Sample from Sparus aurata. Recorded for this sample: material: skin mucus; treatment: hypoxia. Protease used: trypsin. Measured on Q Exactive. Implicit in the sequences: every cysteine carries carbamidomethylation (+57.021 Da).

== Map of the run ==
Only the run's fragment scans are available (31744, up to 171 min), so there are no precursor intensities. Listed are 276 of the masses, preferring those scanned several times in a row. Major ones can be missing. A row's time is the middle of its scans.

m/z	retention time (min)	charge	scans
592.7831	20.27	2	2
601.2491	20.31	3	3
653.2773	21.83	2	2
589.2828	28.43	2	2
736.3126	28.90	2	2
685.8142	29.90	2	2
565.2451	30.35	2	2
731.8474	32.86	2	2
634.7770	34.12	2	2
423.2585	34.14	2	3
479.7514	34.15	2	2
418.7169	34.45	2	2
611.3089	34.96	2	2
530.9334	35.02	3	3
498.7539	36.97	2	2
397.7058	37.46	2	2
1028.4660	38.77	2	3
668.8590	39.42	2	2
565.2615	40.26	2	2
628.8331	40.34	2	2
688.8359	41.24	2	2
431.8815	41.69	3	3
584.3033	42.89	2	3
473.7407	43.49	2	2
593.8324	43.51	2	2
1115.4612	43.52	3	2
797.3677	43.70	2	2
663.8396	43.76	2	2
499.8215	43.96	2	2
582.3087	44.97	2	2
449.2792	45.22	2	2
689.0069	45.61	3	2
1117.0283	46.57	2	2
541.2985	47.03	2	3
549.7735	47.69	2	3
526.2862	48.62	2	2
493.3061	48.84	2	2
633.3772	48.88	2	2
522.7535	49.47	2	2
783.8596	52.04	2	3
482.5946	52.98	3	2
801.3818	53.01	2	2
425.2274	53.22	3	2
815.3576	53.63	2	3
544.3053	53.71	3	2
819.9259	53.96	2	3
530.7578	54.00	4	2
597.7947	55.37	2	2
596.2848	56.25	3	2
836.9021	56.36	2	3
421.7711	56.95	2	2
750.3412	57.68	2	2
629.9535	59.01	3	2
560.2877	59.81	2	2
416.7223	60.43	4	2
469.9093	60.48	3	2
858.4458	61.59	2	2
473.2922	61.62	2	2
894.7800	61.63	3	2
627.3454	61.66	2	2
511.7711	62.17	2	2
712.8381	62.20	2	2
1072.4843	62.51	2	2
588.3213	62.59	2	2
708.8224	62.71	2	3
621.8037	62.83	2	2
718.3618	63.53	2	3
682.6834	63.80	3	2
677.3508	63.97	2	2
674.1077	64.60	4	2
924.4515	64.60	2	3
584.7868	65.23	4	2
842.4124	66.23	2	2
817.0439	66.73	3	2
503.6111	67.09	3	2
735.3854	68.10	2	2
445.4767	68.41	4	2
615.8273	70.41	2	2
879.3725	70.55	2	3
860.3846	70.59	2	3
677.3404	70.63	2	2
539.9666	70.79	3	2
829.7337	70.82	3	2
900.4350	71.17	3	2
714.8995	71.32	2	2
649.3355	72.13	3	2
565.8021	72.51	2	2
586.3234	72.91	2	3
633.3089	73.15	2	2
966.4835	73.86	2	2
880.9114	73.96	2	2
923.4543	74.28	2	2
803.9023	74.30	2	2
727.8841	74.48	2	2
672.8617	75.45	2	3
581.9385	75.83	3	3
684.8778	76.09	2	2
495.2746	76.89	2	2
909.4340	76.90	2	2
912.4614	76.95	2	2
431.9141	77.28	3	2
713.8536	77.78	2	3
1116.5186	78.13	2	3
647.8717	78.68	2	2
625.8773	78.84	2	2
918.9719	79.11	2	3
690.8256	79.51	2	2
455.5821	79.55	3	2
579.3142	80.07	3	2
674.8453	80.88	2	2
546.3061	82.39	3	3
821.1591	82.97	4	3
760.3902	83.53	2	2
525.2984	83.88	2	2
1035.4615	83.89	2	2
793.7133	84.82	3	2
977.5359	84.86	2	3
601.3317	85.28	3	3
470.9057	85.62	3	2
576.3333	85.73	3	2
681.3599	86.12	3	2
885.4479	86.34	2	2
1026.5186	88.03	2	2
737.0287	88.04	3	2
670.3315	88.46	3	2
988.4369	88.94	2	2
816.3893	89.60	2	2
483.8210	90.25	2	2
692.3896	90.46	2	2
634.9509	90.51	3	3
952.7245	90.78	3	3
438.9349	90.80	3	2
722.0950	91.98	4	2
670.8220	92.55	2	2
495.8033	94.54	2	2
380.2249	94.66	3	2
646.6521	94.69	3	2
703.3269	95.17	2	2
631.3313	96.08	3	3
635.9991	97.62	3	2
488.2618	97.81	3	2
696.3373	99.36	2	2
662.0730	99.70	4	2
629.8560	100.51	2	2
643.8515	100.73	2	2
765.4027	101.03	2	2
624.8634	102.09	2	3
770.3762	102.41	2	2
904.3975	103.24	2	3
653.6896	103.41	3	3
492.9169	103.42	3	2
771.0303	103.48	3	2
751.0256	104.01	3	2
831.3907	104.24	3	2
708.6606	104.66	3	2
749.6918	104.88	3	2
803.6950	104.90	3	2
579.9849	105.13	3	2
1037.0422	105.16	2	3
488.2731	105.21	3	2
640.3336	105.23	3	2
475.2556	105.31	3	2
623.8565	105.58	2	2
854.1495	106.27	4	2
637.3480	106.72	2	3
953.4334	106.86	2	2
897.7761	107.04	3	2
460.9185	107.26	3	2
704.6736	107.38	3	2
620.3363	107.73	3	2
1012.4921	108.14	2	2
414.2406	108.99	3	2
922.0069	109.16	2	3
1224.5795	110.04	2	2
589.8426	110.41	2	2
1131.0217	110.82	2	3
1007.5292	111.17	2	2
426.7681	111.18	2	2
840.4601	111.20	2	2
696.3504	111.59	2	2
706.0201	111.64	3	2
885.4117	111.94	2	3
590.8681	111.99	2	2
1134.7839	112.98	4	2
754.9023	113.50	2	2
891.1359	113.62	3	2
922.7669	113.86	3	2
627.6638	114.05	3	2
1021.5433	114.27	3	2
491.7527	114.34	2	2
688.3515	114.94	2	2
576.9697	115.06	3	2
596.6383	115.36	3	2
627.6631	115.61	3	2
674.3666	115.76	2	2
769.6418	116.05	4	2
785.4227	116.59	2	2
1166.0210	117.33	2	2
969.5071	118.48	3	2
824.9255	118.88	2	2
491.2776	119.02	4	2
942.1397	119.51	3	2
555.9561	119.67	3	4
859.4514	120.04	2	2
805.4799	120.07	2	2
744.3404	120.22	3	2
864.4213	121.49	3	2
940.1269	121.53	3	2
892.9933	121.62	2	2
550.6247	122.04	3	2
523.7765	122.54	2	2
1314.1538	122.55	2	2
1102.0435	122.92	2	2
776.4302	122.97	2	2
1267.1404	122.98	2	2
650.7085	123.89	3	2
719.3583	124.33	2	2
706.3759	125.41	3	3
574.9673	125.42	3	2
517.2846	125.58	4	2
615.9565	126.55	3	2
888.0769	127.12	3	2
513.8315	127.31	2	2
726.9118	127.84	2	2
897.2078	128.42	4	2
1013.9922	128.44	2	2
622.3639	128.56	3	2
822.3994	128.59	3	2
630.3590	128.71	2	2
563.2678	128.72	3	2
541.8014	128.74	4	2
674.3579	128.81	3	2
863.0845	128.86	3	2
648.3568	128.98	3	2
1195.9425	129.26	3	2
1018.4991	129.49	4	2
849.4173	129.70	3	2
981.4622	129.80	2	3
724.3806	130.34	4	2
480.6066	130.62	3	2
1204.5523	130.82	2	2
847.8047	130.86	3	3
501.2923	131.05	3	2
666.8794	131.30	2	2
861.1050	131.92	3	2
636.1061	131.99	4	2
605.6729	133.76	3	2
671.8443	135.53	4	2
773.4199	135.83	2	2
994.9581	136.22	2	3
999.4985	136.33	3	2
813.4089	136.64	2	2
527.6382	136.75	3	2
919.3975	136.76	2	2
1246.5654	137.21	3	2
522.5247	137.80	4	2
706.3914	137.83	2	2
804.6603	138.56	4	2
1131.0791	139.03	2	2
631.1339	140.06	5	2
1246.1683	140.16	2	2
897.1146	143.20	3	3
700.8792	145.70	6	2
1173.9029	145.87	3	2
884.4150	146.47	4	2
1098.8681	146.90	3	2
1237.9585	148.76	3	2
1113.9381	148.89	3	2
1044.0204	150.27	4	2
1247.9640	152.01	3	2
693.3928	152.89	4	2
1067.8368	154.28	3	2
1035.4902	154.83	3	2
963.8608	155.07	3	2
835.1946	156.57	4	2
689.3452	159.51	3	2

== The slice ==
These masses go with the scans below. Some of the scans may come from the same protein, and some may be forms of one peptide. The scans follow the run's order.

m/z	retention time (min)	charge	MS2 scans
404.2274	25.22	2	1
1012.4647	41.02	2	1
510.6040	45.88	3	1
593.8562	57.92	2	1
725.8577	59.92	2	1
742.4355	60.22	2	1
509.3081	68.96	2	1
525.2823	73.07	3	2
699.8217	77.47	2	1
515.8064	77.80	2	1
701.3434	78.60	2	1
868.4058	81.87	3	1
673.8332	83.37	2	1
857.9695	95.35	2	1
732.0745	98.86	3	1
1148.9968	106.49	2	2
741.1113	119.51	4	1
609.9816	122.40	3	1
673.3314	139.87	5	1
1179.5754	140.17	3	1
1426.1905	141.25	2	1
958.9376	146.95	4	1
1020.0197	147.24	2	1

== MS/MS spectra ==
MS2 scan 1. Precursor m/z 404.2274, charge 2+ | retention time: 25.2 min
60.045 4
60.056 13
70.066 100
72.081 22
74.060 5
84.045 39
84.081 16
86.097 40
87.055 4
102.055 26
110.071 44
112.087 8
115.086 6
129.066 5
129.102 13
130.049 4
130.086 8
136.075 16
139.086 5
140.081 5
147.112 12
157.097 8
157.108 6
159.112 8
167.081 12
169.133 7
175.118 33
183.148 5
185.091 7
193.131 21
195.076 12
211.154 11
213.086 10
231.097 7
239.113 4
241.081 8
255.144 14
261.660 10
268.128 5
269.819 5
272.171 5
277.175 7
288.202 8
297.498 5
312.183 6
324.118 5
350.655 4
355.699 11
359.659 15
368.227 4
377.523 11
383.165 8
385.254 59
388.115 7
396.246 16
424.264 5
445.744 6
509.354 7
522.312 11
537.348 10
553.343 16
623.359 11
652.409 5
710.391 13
Assignments: y1 (175.12); y2 (288.20); y3 (385.25); y6 (710.39); y6++ (355.70); y1-H2O (157.11); y3-NH3 (368.23); imm. S (60.05); imm. P (70.07); imm. T (74.06); imm. L/I (86.10); imm. H (110.07); imm. R-NH3 (112.09)
Putative peptide: PHTSPLR (weak)
Further peaks fit a co-eluting peptide: RVPAIPR/2 at m/z 404.76, with y2 (272.17); b4 (424.26); b5 (537.35); y5 (553.34); y6 (652.41)

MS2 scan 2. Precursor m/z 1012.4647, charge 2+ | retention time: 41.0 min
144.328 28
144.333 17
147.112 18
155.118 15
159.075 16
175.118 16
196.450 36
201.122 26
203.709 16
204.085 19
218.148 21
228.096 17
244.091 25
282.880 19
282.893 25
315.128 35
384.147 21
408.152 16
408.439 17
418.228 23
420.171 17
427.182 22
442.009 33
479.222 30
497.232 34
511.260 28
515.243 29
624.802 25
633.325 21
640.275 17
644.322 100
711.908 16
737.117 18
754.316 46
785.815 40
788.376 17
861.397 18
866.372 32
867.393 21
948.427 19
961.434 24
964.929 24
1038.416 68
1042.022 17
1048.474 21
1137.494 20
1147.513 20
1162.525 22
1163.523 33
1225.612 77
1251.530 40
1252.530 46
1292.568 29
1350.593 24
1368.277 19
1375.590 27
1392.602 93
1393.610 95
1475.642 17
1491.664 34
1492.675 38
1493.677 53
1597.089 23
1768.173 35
Assignments: y1 (147.11); y2 (218.15); y4 (418.23); y6 (644.32); y10 (1048.47); y11 (1162.53); y13 (1392.60); y14 (1491.66); b5 (420.17); y2-NH3 (201.12); y13-NH3 (1375.59); b3-H2O (244.09); b4-H2O (315.13); b6-H2O (515.24); b12-NH3 (1147.51); int. EPEA (427.18); y13 M+1 (1393.61); y14 M+1 (1492.68); y14 M+2 (1493.68)
Putative peptide: SSSASLVTENTSSEPEAEAK (strong)
Source protein: Selenoprotein M (SELENOM, A0A671UW65)

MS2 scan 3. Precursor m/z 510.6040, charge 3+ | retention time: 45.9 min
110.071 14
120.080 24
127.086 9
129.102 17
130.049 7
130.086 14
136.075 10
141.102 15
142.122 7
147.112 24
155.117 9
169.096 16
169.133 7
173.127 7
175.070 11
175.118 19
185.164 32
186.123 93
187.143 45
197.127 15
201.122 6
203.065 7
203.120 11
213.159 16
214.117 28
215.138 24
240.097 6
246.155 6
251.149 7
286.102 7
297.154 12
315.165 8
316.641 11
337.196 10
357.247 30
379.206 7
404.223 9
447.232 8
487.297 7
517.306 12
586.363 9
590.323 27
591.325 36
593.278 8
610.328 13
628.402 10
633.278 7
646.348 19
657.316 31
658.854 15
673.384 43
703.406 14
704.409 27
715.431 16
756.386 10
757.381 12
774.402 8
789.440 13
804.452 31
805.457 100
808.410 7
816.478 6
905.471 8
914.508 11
Assignments: y1 (175.12); y3 (404.22); y4 (517.31); y5 (646.35); y6 (774.40); b5 (657.32); b6 (756.39); y5-NH3++ (315.17); y6-NH3 (757.38)
Putative peptide: ERELEVQELQTR (strong)
Source protein: Early endosome antigen 1 (EEA1, A0A671X967)

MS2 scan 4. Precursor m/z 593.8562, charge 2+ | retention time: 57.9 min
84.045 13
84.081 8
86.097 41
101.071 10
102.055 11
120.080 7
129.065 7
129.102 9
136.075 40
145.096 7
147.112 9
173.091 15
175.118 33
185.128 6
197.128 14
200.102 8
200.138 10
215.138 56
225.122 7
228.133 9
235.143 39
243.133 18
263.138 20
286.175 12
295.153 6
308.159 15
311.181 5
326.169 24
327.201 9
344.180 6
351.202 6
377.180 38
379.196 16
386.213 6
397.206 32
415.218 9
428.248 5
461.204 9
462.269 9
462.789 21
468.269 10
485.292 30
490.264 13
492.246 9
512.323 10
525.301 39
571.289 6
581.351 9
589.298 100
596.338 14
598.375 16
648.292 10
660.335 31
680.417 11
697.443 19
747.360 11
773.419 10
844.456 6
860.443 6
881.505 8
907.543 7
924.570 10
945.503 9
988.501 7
Assignments: y1 (175.12); y4 (485.29); y5 (598.38); y6 (697.44); y8 (924.57); y8++ (462.79); y9++ (512.32); b2 (263.14); b3 (377.18); b4 (490.26); y4-NH3 (468.27); y5-NH3 (581.35); y6-NH3 (680.42); y8-NH3 (907.54); a2 (235.14); a4 (462.27); int. PGR (311.18); int. VNI (327.20); imm. L/I (86.10); imm. Y (136.08)
Putative peptide: YVNIVIPGRR (very strong)
Source protein: F5/8 type C domain-containing protein (A0A671TNG7)
Further peaks fit a co-eluting peptide: EITALAPPTM(ox)K/2 at m/z 594.32, with y1 (147.11); b2 (243.13); b3 (344.18); b4 (415.22); y4 (492.25); y5 (589.30); y6 (660.34); y7 (773.42); y8 (844.46); y9 (945.50)

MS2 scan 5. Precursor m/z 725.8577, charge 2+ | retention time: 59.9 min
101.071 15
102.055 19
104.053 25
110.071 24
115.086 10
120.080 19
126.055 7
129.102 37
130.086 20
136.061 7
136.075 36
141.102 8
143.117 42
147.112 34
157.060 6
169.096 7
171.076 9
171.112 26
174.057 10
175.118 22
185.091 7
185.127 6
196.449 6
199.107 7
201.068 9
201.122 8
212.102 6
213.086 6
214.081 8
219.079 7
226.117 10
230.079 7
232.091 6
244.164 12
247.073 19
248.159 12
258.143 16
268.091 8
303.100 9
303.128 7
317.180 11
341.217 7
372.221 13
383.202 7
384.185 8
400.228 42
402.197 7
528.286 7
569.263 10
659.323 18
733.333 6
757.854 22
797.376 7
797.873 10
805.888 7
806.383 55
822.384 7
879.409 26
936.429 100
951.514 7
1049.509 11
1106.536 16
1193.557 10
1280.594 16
Assignments: y1 (175.12); y4 (400.23); y5 (528.29); y6 (659.32); y7 (822.38); y8 (879.41); y9 (936.43); y10 (1049.51); y11 (1106.54); y12 (1193.56); y13 (1280.59); b2 (171.11); b3 (258.14); b5 (402.20); y4-NH3 (383.20); b5-H2O (384.19); a2 (143.12); int. SSG-H2O (214.08); int. QP (226.12); int. SSG (232.09); imm. Q (101.07); imm. M (104.05); imm. Y (136.08)
Putative peptide: AVSSGIGGYMQPGAR (very strong)
Source protein: Tuftelin-interacting protein 11 (TFIP11, A0A671VZ94)

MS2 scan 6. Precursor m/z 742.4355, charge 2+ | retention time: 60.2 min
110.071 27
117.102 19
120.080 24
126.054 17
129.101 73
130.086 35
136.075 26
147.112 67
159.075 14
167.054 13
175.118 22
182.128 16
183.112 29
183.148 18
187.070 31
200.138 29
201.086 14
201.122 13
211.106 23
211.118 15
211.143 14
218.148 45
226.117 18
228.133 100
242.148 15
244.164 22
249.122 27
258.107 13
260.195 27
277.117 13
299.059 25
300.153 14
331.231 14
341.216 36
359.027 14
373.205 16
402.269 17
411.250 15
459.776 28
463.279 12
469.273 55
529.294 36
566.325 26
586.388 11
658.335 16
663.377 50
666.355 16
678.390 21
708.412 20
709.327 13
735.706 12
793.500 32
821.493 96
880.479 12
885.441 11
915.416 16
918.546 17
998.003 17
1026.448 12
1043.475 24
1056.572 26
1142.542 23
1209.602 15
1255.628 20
Assignments: y1 (147.11); y2 (218.15); y5 (469.27); y6 (566.33); y7 (663.38); b8 (708.41); b9 (821.49); b9++ (411.25); b10 (918.55); b10++ (459.78); y1-H2O (129.10); y1-NH3 (130.09); y2-H2O (200.14); y2-NH3 (201.12); b2-NH3 (211.12); b5-H2O (463.28); a9 (793.50); int. PGA (226.12)
Putative peptide: ARPVGGGLLPPPPGAK (strong)
Source protein: NECAP endocytosis associated 2 (NECAP2, A0A671THZ0)
Further peaks fit a co-eluting peptide: VQLVQDEAMGPAPK/2 at m/z 741.89, with b2 (228.13); y2 (244.16); b3 (341.22); y9 (915.42); y10 (1043.48); y11 (1142.54); y12 (1255.63)

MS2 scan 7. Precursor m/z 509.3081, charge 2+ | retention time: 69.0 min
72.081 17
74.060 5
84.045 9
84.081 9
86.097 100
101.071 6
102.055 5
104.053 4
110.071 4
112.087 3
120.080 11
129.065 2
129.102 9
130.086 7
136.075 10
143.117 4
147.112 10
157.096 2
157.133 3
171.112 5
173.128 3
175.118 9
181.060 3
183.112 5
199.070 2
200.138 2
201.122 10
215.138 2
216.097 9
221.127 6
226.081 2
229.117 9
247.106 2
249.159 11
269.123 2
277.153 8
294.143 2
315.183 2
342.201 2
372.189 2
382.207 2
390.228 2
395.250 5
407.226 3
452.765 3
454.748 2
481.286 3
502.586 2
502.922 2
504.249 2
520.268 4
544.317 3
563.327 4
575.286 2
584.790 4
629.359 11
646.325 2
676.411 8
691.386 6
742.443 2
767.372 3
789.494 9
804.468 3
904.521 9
Assignments: y1 (147.11); y3 (407.23); y4 (563.33); y5 (676.41); y6 (789.49); y6++ (395.25); y7 (904.52); y7++ (452.77); b2 (229.12); b3 (342.20); y1-H2O (129.10); y1-NH3 (130.09); a2 (201.12); imm. K-NH3 (84.08); imm. L/I (86.10); imm. R-NH3 (112.09); imm. Y (136.08)
Putative peptide: LDLLRPYK (very strong)
Source protein: F5/8 type C domain-containing protein (A0A671TNG7)

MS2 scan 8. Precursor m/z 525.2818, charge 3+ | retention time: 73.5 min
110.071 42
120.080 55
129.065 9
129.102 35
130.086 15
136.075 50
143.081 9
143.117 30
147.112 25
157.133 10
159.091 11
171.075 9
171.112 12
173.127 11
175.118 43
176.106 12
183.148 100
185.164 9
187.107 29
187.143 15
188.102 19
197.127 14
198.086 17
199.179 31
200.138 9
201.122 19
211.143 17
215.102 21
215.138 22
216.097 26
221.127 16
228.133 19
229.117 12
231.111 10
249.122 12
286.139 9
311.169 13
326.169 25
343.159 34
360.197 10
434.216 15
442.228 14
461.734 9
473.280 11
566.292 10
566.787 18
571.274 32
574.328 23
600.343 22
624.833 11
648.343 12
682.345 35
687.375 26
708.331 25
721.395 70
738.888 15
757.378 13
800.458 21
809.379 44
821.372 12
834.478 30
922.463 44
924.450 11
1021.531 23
Assignments: -
Putative peptide: no confident match

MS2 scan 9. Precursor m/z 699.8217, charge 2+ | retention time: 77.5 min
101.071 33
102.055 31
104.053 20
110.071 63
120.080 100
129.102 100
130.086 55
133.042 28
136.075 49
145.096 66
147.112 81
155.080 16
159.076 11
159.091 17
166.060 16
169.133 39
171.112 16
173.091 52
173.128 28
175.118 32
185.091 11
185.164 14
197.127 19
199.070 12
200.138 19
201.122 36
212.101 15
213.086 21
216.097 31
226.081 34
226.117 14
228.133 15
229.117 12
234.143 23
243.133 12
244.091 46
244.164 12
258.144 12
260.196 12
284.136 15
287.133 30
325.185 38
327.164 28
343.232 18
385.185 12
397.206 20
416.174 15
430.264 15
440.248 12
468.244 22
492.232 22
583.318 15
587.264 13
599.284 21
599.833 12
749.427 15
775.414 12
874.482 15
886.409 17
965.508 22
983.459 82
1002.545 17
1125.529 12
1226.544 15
Assignments: y1 (147.11); y2 (234.14); y3 (397.21); y4 (468.24); y5 (599.28); y7 (886.41); y8 (983.46); y8++ (492.23); y10 (1226.54); b2 (173.09); b3 (287.13); b4 (416.17); y1-H2O (129.10); y1-NH3 (130.09); b2-H2O (155.08); a2 (145.10); int. PWT (385.19); int. PWTMA (587.26); imm. E (102.06); imm. M (104.05); imm. Y (136.08); imm. W (159.09)
Putative peptide: TANEPWTMAYSK (very strong)
Source protein: Cap-specific mRNA (nucleoside-2'-O-)-methyltransferase 1 (CMTR1, A0A671XG32)

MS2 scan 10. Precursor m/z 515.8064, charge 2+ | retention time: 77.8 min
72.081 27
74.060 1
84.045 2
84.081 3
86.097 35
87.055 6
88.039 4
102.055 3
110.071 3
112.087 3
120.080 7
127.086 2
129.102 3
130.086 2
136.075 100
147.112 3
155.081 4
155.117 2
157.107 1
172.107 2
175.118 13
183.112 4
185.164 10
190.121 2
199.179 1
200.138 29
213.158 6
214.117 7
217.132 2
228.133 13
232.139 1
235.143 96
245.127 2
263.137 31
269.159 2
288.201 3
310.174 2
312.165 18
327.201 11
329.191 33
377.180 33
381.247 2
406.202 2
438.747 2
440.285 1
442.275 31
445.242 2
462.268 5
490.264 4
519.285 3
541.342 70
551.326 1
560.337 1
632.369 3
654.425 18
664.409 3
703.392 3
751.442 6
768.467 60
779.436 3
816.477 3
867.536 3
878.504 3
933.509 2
Relative to scan 4, this peptide measures about 156.10 Da lighter. Recurring here: that scan's b2, b3, b4 and y1. Shifted by that mass: scan 4's y4 to 329.19 (y3 here), y5 to 442.28 (y4 here), y6 to 541.34 (y5 here), y8 to 768.47 (y7 here).
Assignments: y1 (175.12); y2 (232.14); y3 (329.19); y4 (442.28); y5 (541.34); y6 (654.43); y7 (768.47); y8 (867.54); b2 (263.14); b3 (377.18); b4 (490.26); y1-H2O (157.11); y3-NH3 (312.17); y7-NH3 (751.44); b2-H2O (245.13); a2 (235.14); a4 (462.27); int. PG-CO (127.09); int. PG (155.08); int. IV-CO (185.16); int. NI-CO (200.14); int. IV (213.16); int. VN (214.12); int. NI (228.13); int. VNI (327.20); int. NIVI (440.29); imm. V (72.08); imm. L/I (86.10); imm. N (87.06); imm. R-NH3 (112.09); imm. Y (136.08)
Putative peptide: YVNIVIPGR (very strong)
Source protein: F5/8 type C domain-containing protein (A0A671TNG7)

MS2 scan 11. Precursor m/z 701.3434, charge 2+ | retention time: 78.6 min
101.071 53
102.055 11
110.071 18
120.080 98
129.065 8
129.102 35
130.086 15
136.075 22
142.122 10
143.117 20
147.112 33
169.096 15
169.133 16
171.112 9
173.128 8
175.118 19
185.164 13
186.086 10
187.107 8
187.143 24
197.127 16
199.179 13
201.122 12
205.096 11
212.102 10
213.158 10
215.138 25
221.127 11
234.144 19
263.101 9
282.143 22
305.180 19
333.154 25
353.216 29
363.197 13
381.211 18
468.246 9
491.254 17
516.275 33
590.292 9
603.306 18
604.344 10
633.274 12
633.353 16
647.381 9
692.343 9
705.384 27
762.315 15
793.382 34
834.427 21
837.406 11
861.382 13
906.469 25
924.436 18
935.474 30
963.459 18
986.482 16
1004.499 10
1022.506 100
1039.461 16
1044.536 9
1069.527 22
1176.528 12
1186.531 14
Assignments: y1 (147.11); y2 (234.14); y3 (305.18); y6 (633.35); y7 (793.38); y8 (906.47); y9 (1069.53); b2 (205.10); b3 (333.15); y1-H2O (129.10); y1-NH3 (130.09); y10-H2O++ (590.29); imm. Q (101.07); imm. F (120.08); imm. Y (136.08)
Putative peptide: FGQYLCSQLASK (very strong)
Source protein: Conserved oligomeric Golgi complex subunit 4 (COG4, A0A671UC72)

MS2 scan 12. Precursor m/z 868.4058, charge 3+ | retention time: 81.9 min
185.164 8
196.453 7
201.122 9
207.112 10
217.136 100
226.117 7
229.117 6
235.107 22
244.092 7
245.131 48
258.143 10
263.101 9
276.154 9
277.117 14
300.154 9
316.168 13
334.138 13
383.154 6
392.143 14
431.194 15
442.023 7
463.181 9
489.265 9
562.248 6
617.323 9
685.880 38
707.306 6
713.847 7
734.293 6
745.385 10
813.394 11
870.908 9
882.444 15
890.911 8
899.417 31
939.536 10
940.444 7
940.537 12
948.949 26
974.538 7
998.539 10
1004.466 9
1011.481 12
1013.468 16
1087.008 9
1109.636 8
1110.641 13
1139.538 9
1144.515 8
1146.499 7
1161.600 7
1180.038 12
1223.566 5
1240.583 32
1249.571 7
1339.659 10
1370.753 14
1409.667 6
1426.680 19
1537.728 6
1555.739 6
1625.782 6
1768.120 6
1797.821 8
Assignments: y2 (276.15); y4 (489.27); y5 (617.32); y6 (745.39); y7 (882.44); y8 (1011.48); y9 (1139.54); y10 (1240.58); y11 (1339.66); y12 (1426.68); y12++ (713.85); y14 (1625.78); y14++ (813.39); y15++ (870.91); y16 (1797.82); y16++ (899.42); y17++ (948.95); y18++ (1013.47); y19++ (1087.01); y20++ (1144.52); y21++ (1180.04); b2 (245.13); b3 (316.17); b4 (431.19); b6 (707.31); y2-H2O (258.14); y10-NH3 (1223.57); y12-NH3 (1409.67); y13-NH3 (1537.73); y16-NH3++ (890.91); y17-NH3++ (940.44); y18-H2O++ (1004.47); a2 (217.14); int. VT (201.12); int. EV (229.12); int. DF-CO (235.11); int. GDA (244.09); int. DF (263.10); int. FE (277.12); int. LAD (300.15); int. ADF (334.14); int. DFE (392.14); int. ADFE (463.18)
Putative peptide: MLADFEVGDAQSVTQEHQQNVEK (very strong)
Source protein: Conserved oligomeric Golgi complex subunit 4 (COG4, A0A671UC72)

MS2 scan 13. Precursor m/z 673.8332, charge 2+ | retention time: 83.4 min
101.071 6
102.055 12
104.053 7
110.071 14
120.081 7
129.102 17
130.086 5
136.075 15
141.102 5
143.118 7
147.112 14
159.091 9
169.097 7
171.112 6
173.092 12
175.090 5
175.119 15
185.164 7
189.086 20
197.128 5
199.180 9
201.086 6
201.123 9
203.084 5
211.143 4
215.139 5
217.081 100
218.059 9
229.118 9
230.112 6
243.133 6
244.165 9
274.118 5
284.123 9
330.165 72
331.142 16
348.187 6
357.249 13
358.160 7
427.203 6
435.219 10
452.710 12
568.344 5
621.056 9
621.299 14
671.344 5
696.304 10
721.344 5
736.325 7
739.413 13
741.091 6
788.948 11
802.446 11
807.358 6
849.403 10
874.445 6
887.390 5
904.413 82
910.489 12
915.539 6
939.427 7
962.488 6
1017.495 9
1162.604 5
Assignments: y1 (147.11); y3 (348.19); y4 (435.22); y5 (621.30); y6 (736.33); y7 (807.36); y8 (904.41); y8++ (452.71); y9 (1017.50); b2 (217.08); b3 (330.17); y1-H2O (129.10); y1-NH3 (130.09); y8-NH3 (887.39); a2 (189.09); int. PA-CO (141.10); int. PA (169.10); int. LP (211.14); int. EL-CO (215.14); int. EL (243.13); int. WS (274.12); int. PAD (284.12); imm. E (102.06); imm. W (159.09)
Putative peptide: SELLPADWSSNK (very strong)
Source protein: Proteasome inhibitor PI31 subunit (psmf1, A0A671WCL8)

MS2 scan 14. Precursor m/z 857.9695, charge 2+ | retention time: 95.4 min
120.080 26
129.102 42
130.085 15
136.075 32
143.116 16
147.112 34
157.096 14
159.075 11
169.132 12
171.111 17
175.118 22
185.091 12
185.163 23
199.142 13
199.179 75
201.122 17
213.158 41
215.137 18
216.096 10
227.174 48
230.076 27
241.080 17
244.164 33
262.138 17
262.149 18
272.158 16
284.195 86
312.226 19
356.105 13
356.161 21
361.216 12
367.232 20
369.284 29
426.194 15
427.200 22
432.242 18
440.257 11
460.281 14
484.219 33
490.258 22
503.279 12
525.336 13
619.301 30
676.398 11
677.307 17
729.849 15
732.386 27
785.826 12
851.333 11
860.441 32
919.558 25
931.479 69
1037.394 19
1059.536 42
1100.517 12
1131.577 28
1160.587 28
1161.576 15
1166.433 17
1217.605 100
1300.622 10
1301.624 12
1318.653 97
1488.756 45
Assignments: y1 (175.12); y2 (262.15); y3 (361.22); y4 (490.26); y5 (619.30); y6 (732.39); y7 (860.44); y8 (931.48); y9 (1059.54); y10 (1160.59); y11 (1217.61); y12 (1318.65); y14 (1488.76); b2 (227.17); b3 (284.20); y12-NH3 (1301.62); a2 (199.18); int. IG-CO (143.12); int. TG (159.08); int. IG (171.11); int. LT (215.14); int. GLT (272.16)
Putative peptide: LIGLTGTQAQIEEVSR (very strong)
Source protein: Putative SCO1 protein (SCO1, A0A0F6MX62)

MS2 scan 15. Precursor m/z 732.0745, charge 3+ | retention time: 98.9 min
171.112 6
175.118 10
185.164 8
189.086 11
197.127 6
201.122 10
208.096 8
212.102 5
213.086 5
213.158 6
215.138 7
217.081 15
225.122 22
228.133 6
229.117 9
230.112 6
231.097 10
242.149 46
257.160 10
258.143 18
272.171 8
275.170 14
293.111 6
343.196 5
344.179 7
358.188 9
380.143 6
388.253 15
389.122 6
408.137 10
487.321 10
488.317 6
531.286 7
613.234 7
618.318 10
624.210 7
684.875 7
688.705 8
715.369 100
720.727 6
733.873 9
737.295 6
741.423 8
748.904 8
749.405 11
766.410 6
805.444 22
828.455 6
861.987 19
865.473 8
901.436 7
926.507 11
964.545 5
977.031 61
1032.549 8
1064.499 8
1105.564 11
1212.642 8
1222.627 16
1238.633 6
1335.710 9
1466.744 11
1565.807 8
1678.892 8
Assignments: y2 (275.17); y3 (388.25); y4 (487.32); y11 (1212.64); y12++ (684.88); y13++ (748.90); y14++ (805.44); y15++ (861.99); y16++ (926.51); y17++ (977.03); b2 (242.15); b3 (343.20); y2-H2O (257.16); y2-NH3 (258.14); y18-NH3++ (1032.55); b2-NH3 (225.12); b8-H2O (964.55); int. TEL (344.18); y13++ M+1 (749.41)
Putative peptide: LQTELLQRPGVEDVEVLQK (very strong)
Source protein: Early endosome antigen 1 (EEA1, A0A671X967)
Further peaks fit a co-eluting peptide: SEYEDILQCNNLPSSATPR/3 at m/z 732.01, with y1 (175.12); b2 (217.08); y2 (272.17); b3 (380.14); y5 (531.29); y6 (618.32); b5 (624.21); y7 (715.37); b6 (737.30); y8 (828.46)

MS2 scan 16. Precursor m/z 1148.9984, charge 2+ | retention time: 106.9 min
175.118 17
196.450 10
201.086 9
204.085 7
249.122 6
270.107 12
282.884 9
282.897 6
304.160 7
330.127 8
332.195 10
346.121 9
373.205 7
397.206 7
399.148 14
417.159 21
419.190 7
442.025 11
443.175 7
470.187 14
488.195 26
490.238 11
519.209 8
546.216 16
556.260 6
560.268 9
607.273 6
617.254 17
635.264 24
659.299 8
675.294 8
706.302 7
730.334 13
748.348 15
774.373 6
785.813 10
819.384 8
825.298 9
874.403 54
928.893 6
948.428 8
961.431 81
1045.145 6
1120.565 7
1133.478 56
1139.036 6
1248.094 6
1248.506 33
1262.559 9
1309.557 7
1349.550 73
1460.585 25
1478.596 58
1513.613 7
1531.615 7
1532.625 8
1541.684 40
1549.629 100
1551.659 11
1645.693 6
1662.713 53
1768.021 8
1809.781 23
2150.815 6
Assignments: -
Putative peptide: none found

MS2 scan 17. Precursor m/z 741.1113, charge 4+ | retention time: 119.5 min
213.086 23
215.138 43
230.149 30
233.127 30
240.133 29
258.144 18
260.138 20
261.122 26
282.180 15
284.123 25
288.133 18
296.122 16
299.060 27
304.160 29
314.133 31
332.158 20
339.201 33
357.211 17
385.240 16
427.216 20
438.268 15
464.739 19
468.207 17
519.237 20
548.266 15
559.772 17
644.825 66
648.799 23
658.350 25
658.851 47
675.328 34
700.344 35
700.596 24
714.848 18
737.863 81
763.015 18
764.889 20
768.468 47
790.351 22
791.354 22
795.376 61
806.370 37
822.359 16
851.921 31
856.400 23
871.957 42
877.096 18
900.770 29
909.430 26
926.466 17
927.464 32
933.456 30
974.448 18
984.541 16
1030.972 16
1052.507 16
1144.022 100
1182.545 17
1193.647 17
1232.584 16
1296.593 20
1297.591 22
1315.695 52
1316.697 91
Assignments: -
Putative peptide: no reliable match

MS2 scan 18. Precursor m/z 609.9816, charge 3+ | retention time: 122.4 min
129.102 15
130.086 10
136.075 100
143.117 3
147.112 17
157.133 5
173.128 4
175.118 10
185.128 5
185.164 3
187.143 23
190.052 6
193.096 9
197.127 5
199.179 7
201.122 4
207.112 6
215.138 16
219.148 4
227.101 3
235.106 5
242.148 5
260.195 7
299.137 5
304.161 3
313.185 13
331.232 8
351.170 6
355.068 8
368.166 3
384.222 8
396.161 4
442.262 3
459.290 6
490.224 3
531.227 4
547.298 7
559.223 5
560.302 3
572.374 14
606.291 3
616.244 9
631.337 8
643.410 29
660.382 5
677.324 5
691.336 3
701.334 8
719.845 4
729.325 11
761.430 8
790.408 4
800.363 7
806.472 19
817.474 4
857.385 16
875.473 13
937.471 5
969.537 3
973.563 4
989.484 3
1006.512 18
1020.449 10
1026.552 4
Assignments: -
Putative peptide: no peptide assigned

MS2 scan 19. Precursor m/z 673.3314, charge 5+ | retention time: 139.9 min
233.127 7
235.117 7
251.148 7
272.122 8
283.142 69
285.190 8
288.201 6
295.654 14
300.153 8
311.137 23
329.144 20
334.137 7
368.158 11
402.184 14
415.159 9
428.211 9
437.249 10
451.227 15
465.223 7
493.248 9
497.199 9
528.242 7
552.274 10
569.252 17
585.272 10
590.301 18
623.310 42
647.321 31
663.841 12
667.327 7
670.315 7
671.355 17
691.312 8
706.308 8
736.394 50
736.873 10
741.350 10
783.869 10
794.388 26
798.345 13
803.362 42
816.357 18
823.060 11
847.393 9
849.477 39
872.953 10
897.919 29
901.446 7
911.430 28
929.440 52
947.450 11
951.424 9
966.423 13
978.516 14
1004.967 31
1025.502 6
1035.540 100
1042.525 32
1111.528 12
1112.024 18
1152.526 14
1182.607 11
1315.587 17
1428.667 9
Assignments: y5 (569.25); y6 (706.31); y7 (803.36); y7++ (402.18); y8 (966.42); y10 (1152.53); y11 (1315.59); y12 (1428.67); y15++ (847.39); y16++ (897.92); y17++ (947.45); y18++ (1004.97); y18+++ (670.32); y21++ (1111.53); y21+++ (741.35); b5 (585.27); b8 (816.36); b9 (929.44); b9++ (465.22); b10 (1042.53); b8-H2O (798.35); b9-H2O (911.43); b10-NH3 (1025.50); a9 (901.45); int. GVD (272.12); int. GGVD (329.14); y21++ M+1 (1112.02)
Putative peptide: YQGHVGSSLIVGGVDVTGAHLYSVYPHGSYDK (very strong)
Source protein: Proteasome subunit beta (PSMB10, A0A671VLI8)

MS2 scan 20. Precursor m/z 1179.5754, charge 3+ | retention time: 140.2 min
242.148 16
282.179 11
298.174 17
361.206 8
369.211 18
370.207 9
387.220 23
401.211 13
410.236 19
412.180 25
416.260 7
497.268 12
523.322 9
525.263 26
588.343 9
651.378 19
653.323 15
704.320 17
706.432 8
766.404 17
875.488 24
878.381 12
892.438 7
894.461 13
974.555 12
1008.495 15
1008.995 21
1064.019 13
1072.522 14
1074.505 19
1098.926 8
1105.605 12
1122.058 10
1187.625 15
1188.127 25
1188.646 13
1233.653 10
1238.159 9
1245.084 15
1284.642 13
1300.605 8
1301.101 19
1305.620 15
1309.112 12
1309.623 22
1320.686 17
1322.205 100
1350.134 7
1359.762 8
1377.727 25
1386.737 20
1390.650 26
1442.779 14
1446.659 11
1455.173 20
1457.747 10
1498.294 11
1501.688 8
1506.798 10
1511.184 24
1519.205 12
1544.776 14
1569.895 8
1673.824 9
Assignments: y3 (416.26); y5 (588.34); y8 (875.49); y9 (974.56); y10 (1105.61); y11 (1233.65); y12 (1320.69); y13 (1457.75); y14 (1544.78); y18++ (1008.50); y19++ (1072.52); y20++ (1122.06); y22++ (1245.08); y23++ (1309.11); y24++ (1390.65); y25++ (1455.17); y26++ (1519.21); y28+++ (1074.51); b4 (387.22); y16-NH3++ (892.44); y19-NH3++ (1064.02); y23-NH3++ (1300.61); y25-NH3++ (1446.66); b3-H2O (298.17); b4-H2O (369.21); y18++ M+1 (1009.00); y23-NH3++ M+1 (1301.10); y23++ M+1 (1309.62)
Putative peptide: LTTALQEYQDMVQSQQQSHSQMVSSLTAQLR (very strong)
Source protein: Uncharacterized LOC115567583 (si:ch73-95l15.5, A0A671VA61)

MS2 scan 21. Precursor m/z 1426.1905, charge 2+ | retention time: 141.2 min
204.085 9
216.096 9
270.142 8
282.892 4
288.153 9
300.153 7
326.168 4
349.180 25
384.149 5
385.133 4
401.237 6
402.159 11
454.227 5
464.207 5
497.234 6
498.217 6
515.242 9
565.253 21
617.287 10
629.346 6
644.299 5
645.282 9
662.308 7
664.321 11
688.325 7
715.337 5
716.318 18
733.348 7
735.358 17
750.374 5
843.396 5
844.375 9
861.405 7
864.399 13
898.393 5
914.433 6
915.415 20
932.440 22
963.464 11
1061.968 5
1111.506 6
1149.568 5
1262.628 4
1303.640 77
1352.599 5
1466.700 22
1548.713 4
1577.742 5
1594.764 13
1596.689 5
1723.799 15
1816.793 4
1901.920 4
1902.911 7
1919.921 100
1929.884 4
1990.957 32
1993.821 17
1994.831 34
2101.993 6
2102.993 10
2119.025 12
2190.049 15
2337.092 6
Assignments: y3 (349.18); y4 (464.21); y5 (565.25); y6 (664.32); y7 (735.36); y8 (864.40); y9 (963.46); y11 (1149.57); y13 (1303.64); y14 (1466.70); y15 (1594.76); y16 (1723.80); y18 (1919.92); y19 (1990.96); y20 (2119.03); y21 (2190.05); b2 (216.10); b4 (402.16); b5 (515.24); b6 (662.31); b7 (733.35); b8 (861.41); b9 (932.44); b14 (1548.71); y15-NH3 (1577.74); y18-H2O (1901.92); y20-NH3 (2101.99); b4-H2O (384.15); b4-NH3 (385.13); b5-H2O (497.23); b5-NH3 (498.22); b6-H2O (644.30); b6-NH3 (645.28); b7-H2O (715.34); b7-NH3 (716.32); b8-H2O (843.40); b8-NH3 (844.38); b9-H2O (914.43); b9-NH3 (915.42); int. GEL (300.15); int. PVE (326.17); int. PVEQ (454.23); int. PVEQY (617.29); y18-H2O M+1 (1902.91); y20-NH3 M+1 (2102.99)
Putative peptide: NTGELFAQAPVEQYPGSVVEAVTDSSR (very strong)
Source protein: NECAP endocytosis associated 2 (NECAP2, A0A671THZ0)

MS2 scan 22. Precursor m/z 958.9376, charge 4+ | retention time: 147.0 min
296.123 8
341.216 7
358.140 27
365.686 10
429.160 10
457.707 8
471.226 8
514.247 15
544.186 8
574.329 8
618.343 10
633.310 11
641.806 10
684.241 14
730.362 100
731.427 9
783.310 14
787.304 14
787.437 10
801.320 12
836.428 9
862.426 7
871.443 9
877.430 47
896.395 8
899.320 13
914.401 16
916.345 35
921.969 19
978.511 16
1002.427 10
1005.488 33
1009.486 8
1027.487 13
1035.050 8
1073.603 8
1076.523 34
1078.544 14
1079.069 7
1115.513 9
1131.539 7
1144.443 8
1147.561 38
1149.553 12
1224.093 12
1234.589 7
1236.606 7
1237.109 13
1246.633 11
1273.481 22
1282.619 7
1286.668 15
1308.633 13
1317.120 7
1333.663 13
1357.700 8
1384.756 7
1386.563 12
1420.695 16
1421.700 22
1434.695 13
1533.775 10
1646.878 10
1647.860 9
Assignments: y6 (633.31); y7 (730.36); y7++ (365.69); y8 (877.43); y9 (1005.49); y10 (1076.52); y11 (1147.56); y12 (1246.63); y13 (1333.66); y14 (1420.70); y15 (1533.78); y24++ (1224.09); b7 (787.30); b8 (916.35); b10 (1144.44); b11 (1273.48); b12 (1386.56); b8-NH3 (899.32); int. EPM (358.14); int. PSED (429.16); int. PMEI (471.23); int. PSEDD (544.19); y14 M+1 (1421.70)
Putative peptide: VAEDENEEPMEIPSEDDGTVLLSSVAAQFPGACGLR (strong)
Source protein: a variant or close relative of TAR DNA-binding protein 43 (TARDBP, A0A671WC67)

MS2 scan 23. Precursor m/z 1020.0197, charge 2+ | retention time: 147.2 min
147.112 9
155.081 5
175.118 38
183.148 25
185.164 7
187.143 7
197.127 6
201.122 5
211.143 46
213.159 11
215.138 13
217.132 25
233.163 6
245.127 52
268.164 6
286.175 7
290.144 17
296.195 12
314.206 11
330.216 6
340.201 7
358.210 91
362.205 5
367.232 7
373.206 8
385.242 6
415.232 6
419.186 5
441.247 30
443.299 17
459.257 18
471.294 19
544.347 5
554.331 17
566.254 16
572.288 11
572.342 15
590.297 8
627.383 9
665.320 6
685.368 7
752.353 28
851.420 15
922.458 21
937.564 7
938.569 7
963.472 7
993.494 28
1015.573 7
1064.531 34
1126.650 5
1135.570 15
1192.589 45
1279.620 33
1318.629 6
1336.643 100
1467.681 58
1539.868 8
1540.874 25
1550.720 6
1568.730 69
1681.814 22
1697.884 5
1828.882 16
Assignments: y1 (175.12); y2 (290.14); y3 (419.19); y4 (566.25); y5 (665.32); y6 (752.35); y7 (851.42); y8 (922.46); y9 (993.49); y10 (1064.53); y11 (1135.57); y12 (1192.59); y13 (1279.62); y14 (1336.64); y15 (1467.68); y16 (1568.73); y17 (1681.81); y18 (1828.88); y19++ (963.47); b2 (211.14); b3 (358.21); b4 (471.29); b5 (572.34); y14-H2O (1318.63); y16-H2O (1550.72); b3-H2O (340.20); b5-H2O (554.33); b6-H2O (685.37); a2 (183.15); a3 (330.22); a4 (443.30); a5 (544.35); int. LT-CO (187.14); int. LT-H2O (197.13); int. LT (215.14); int. PF-CO (217.13); int. PF (245.13); int. VSV-H2O (268.16); int. VSV (286.18); int. FLT (362.21); int. PFLT (459.26); int. PFLTM (590.30)
Putative peptide: LPFLTMGSGAAAAVSVFEDR (very strong)
Source protein: Proteasome subunit beta (PSMB10, A0A671VLI8)
Further peaks fit a co-eluting peptide: VITIAPGLFSTPLLAGLPEK/2 at m/z 1019.10, with y1 (147.11); b2 (213.16); b3 (314.21); y3 (373.21); y9 (937.56); y15 (1539.87)

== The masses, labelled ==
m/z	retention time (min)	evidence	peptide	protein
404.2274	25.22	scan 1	PHTSPLR (uncertain)	-
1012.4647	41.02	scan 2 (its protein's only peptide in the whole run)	SSSASLVTENTSSEPEAEAK	SELENOM (rests on one peptide)
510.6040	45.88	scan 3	ERELEVQELQTR	EEA1
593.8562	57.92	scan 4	YVNIVIPGRR	F5/8 type C domain-containing protein (A0A671TNG7)
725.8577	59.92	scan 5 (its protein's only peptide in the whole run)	AVSSGIGGYMQPGAR	TFIP11 (rests on one peptide)
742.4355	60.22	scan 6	ARPVGGGLLPPPPGAK	NECAP2
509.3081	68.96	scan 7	LDLLRPYK	F5/8 type C domain-containing protein (A0A671TNG7)
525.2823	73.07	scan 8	no label	-
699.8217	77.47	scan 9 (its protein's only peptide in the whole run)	TANEPWTMAYSK	CMTR1 (rests on one peptide)
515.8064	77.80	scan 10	YVNIVIPGR	F5/8 type C domain-containing protein (A0A671TNG7)
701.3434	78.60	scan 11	FGQYLCSQLASK	COG4
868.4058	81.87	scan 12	MLADFEVGDAQSVTQEHQQNVEK	COG4
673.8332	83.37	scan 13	SELLPADWSSNK	psmf1
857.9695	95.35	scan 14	LIGLTGTQAQIEEVSR	SCO1
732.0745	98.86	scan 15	LQTELLQRPGVEDVEVLQK	EEA1
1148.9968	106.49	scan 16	no label	-
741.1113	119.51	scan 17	no label	-
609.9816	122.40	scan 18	no label	-
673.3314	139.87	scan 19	YQGHVGSSLIVGGVDVTGAHLYSVYPHGSYDK	PSMB10
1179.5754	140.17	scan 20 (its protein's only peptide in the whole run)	LTTALQEYQDMVQSQQQSHSQMVSSLTAQLR	si:ch73-95l15.5 (rests on one peptide)
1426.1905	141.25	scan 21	NTGELFAQAPVEQYPGSVVEAVTDSSR	NECAP2
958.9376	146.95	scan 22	VAEDENEEPMEIPSEDDGTVLLSSVAAQFPGACGLR	a variant or close relative of TARDBP
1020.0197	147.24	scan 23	LPFLTMGSGAAAAVSVFEDR	PSMB10

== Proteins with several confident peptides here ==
- Scans 3 and 15: 2 peptides of Early endosome antigen 1 (EEA1, A0A671X967). These scans cover residues 194-212 and 330-341 of its 1400 residues.
- Scans 4, 7 and 10: 3 peptides of F5/8 type C domain-containing protein (A0A671TNG7). These scans cover residues 140-149 and 221-228 of its 323 residues.
- Scans 6 and 21: 2 peptides of NECAP endocytosis associated 2 (NECAP2, A0A671THZ0). These scans cover residues 64-90 and 176-191 of its 255 residues.
- Scans 11 and 12: 2 peptides of Conserved oligomeric Golgi complex subunit 4 (COG4, A0A671UC72). These scans cover residues 227-238 and 369-391 of its 773 residues.
- Scans 19 and 23: 2 peptides of Proteasome subunit beta (PSMB10, A0A671VLI8). These scans cover residues 138-189 of its 282 residues.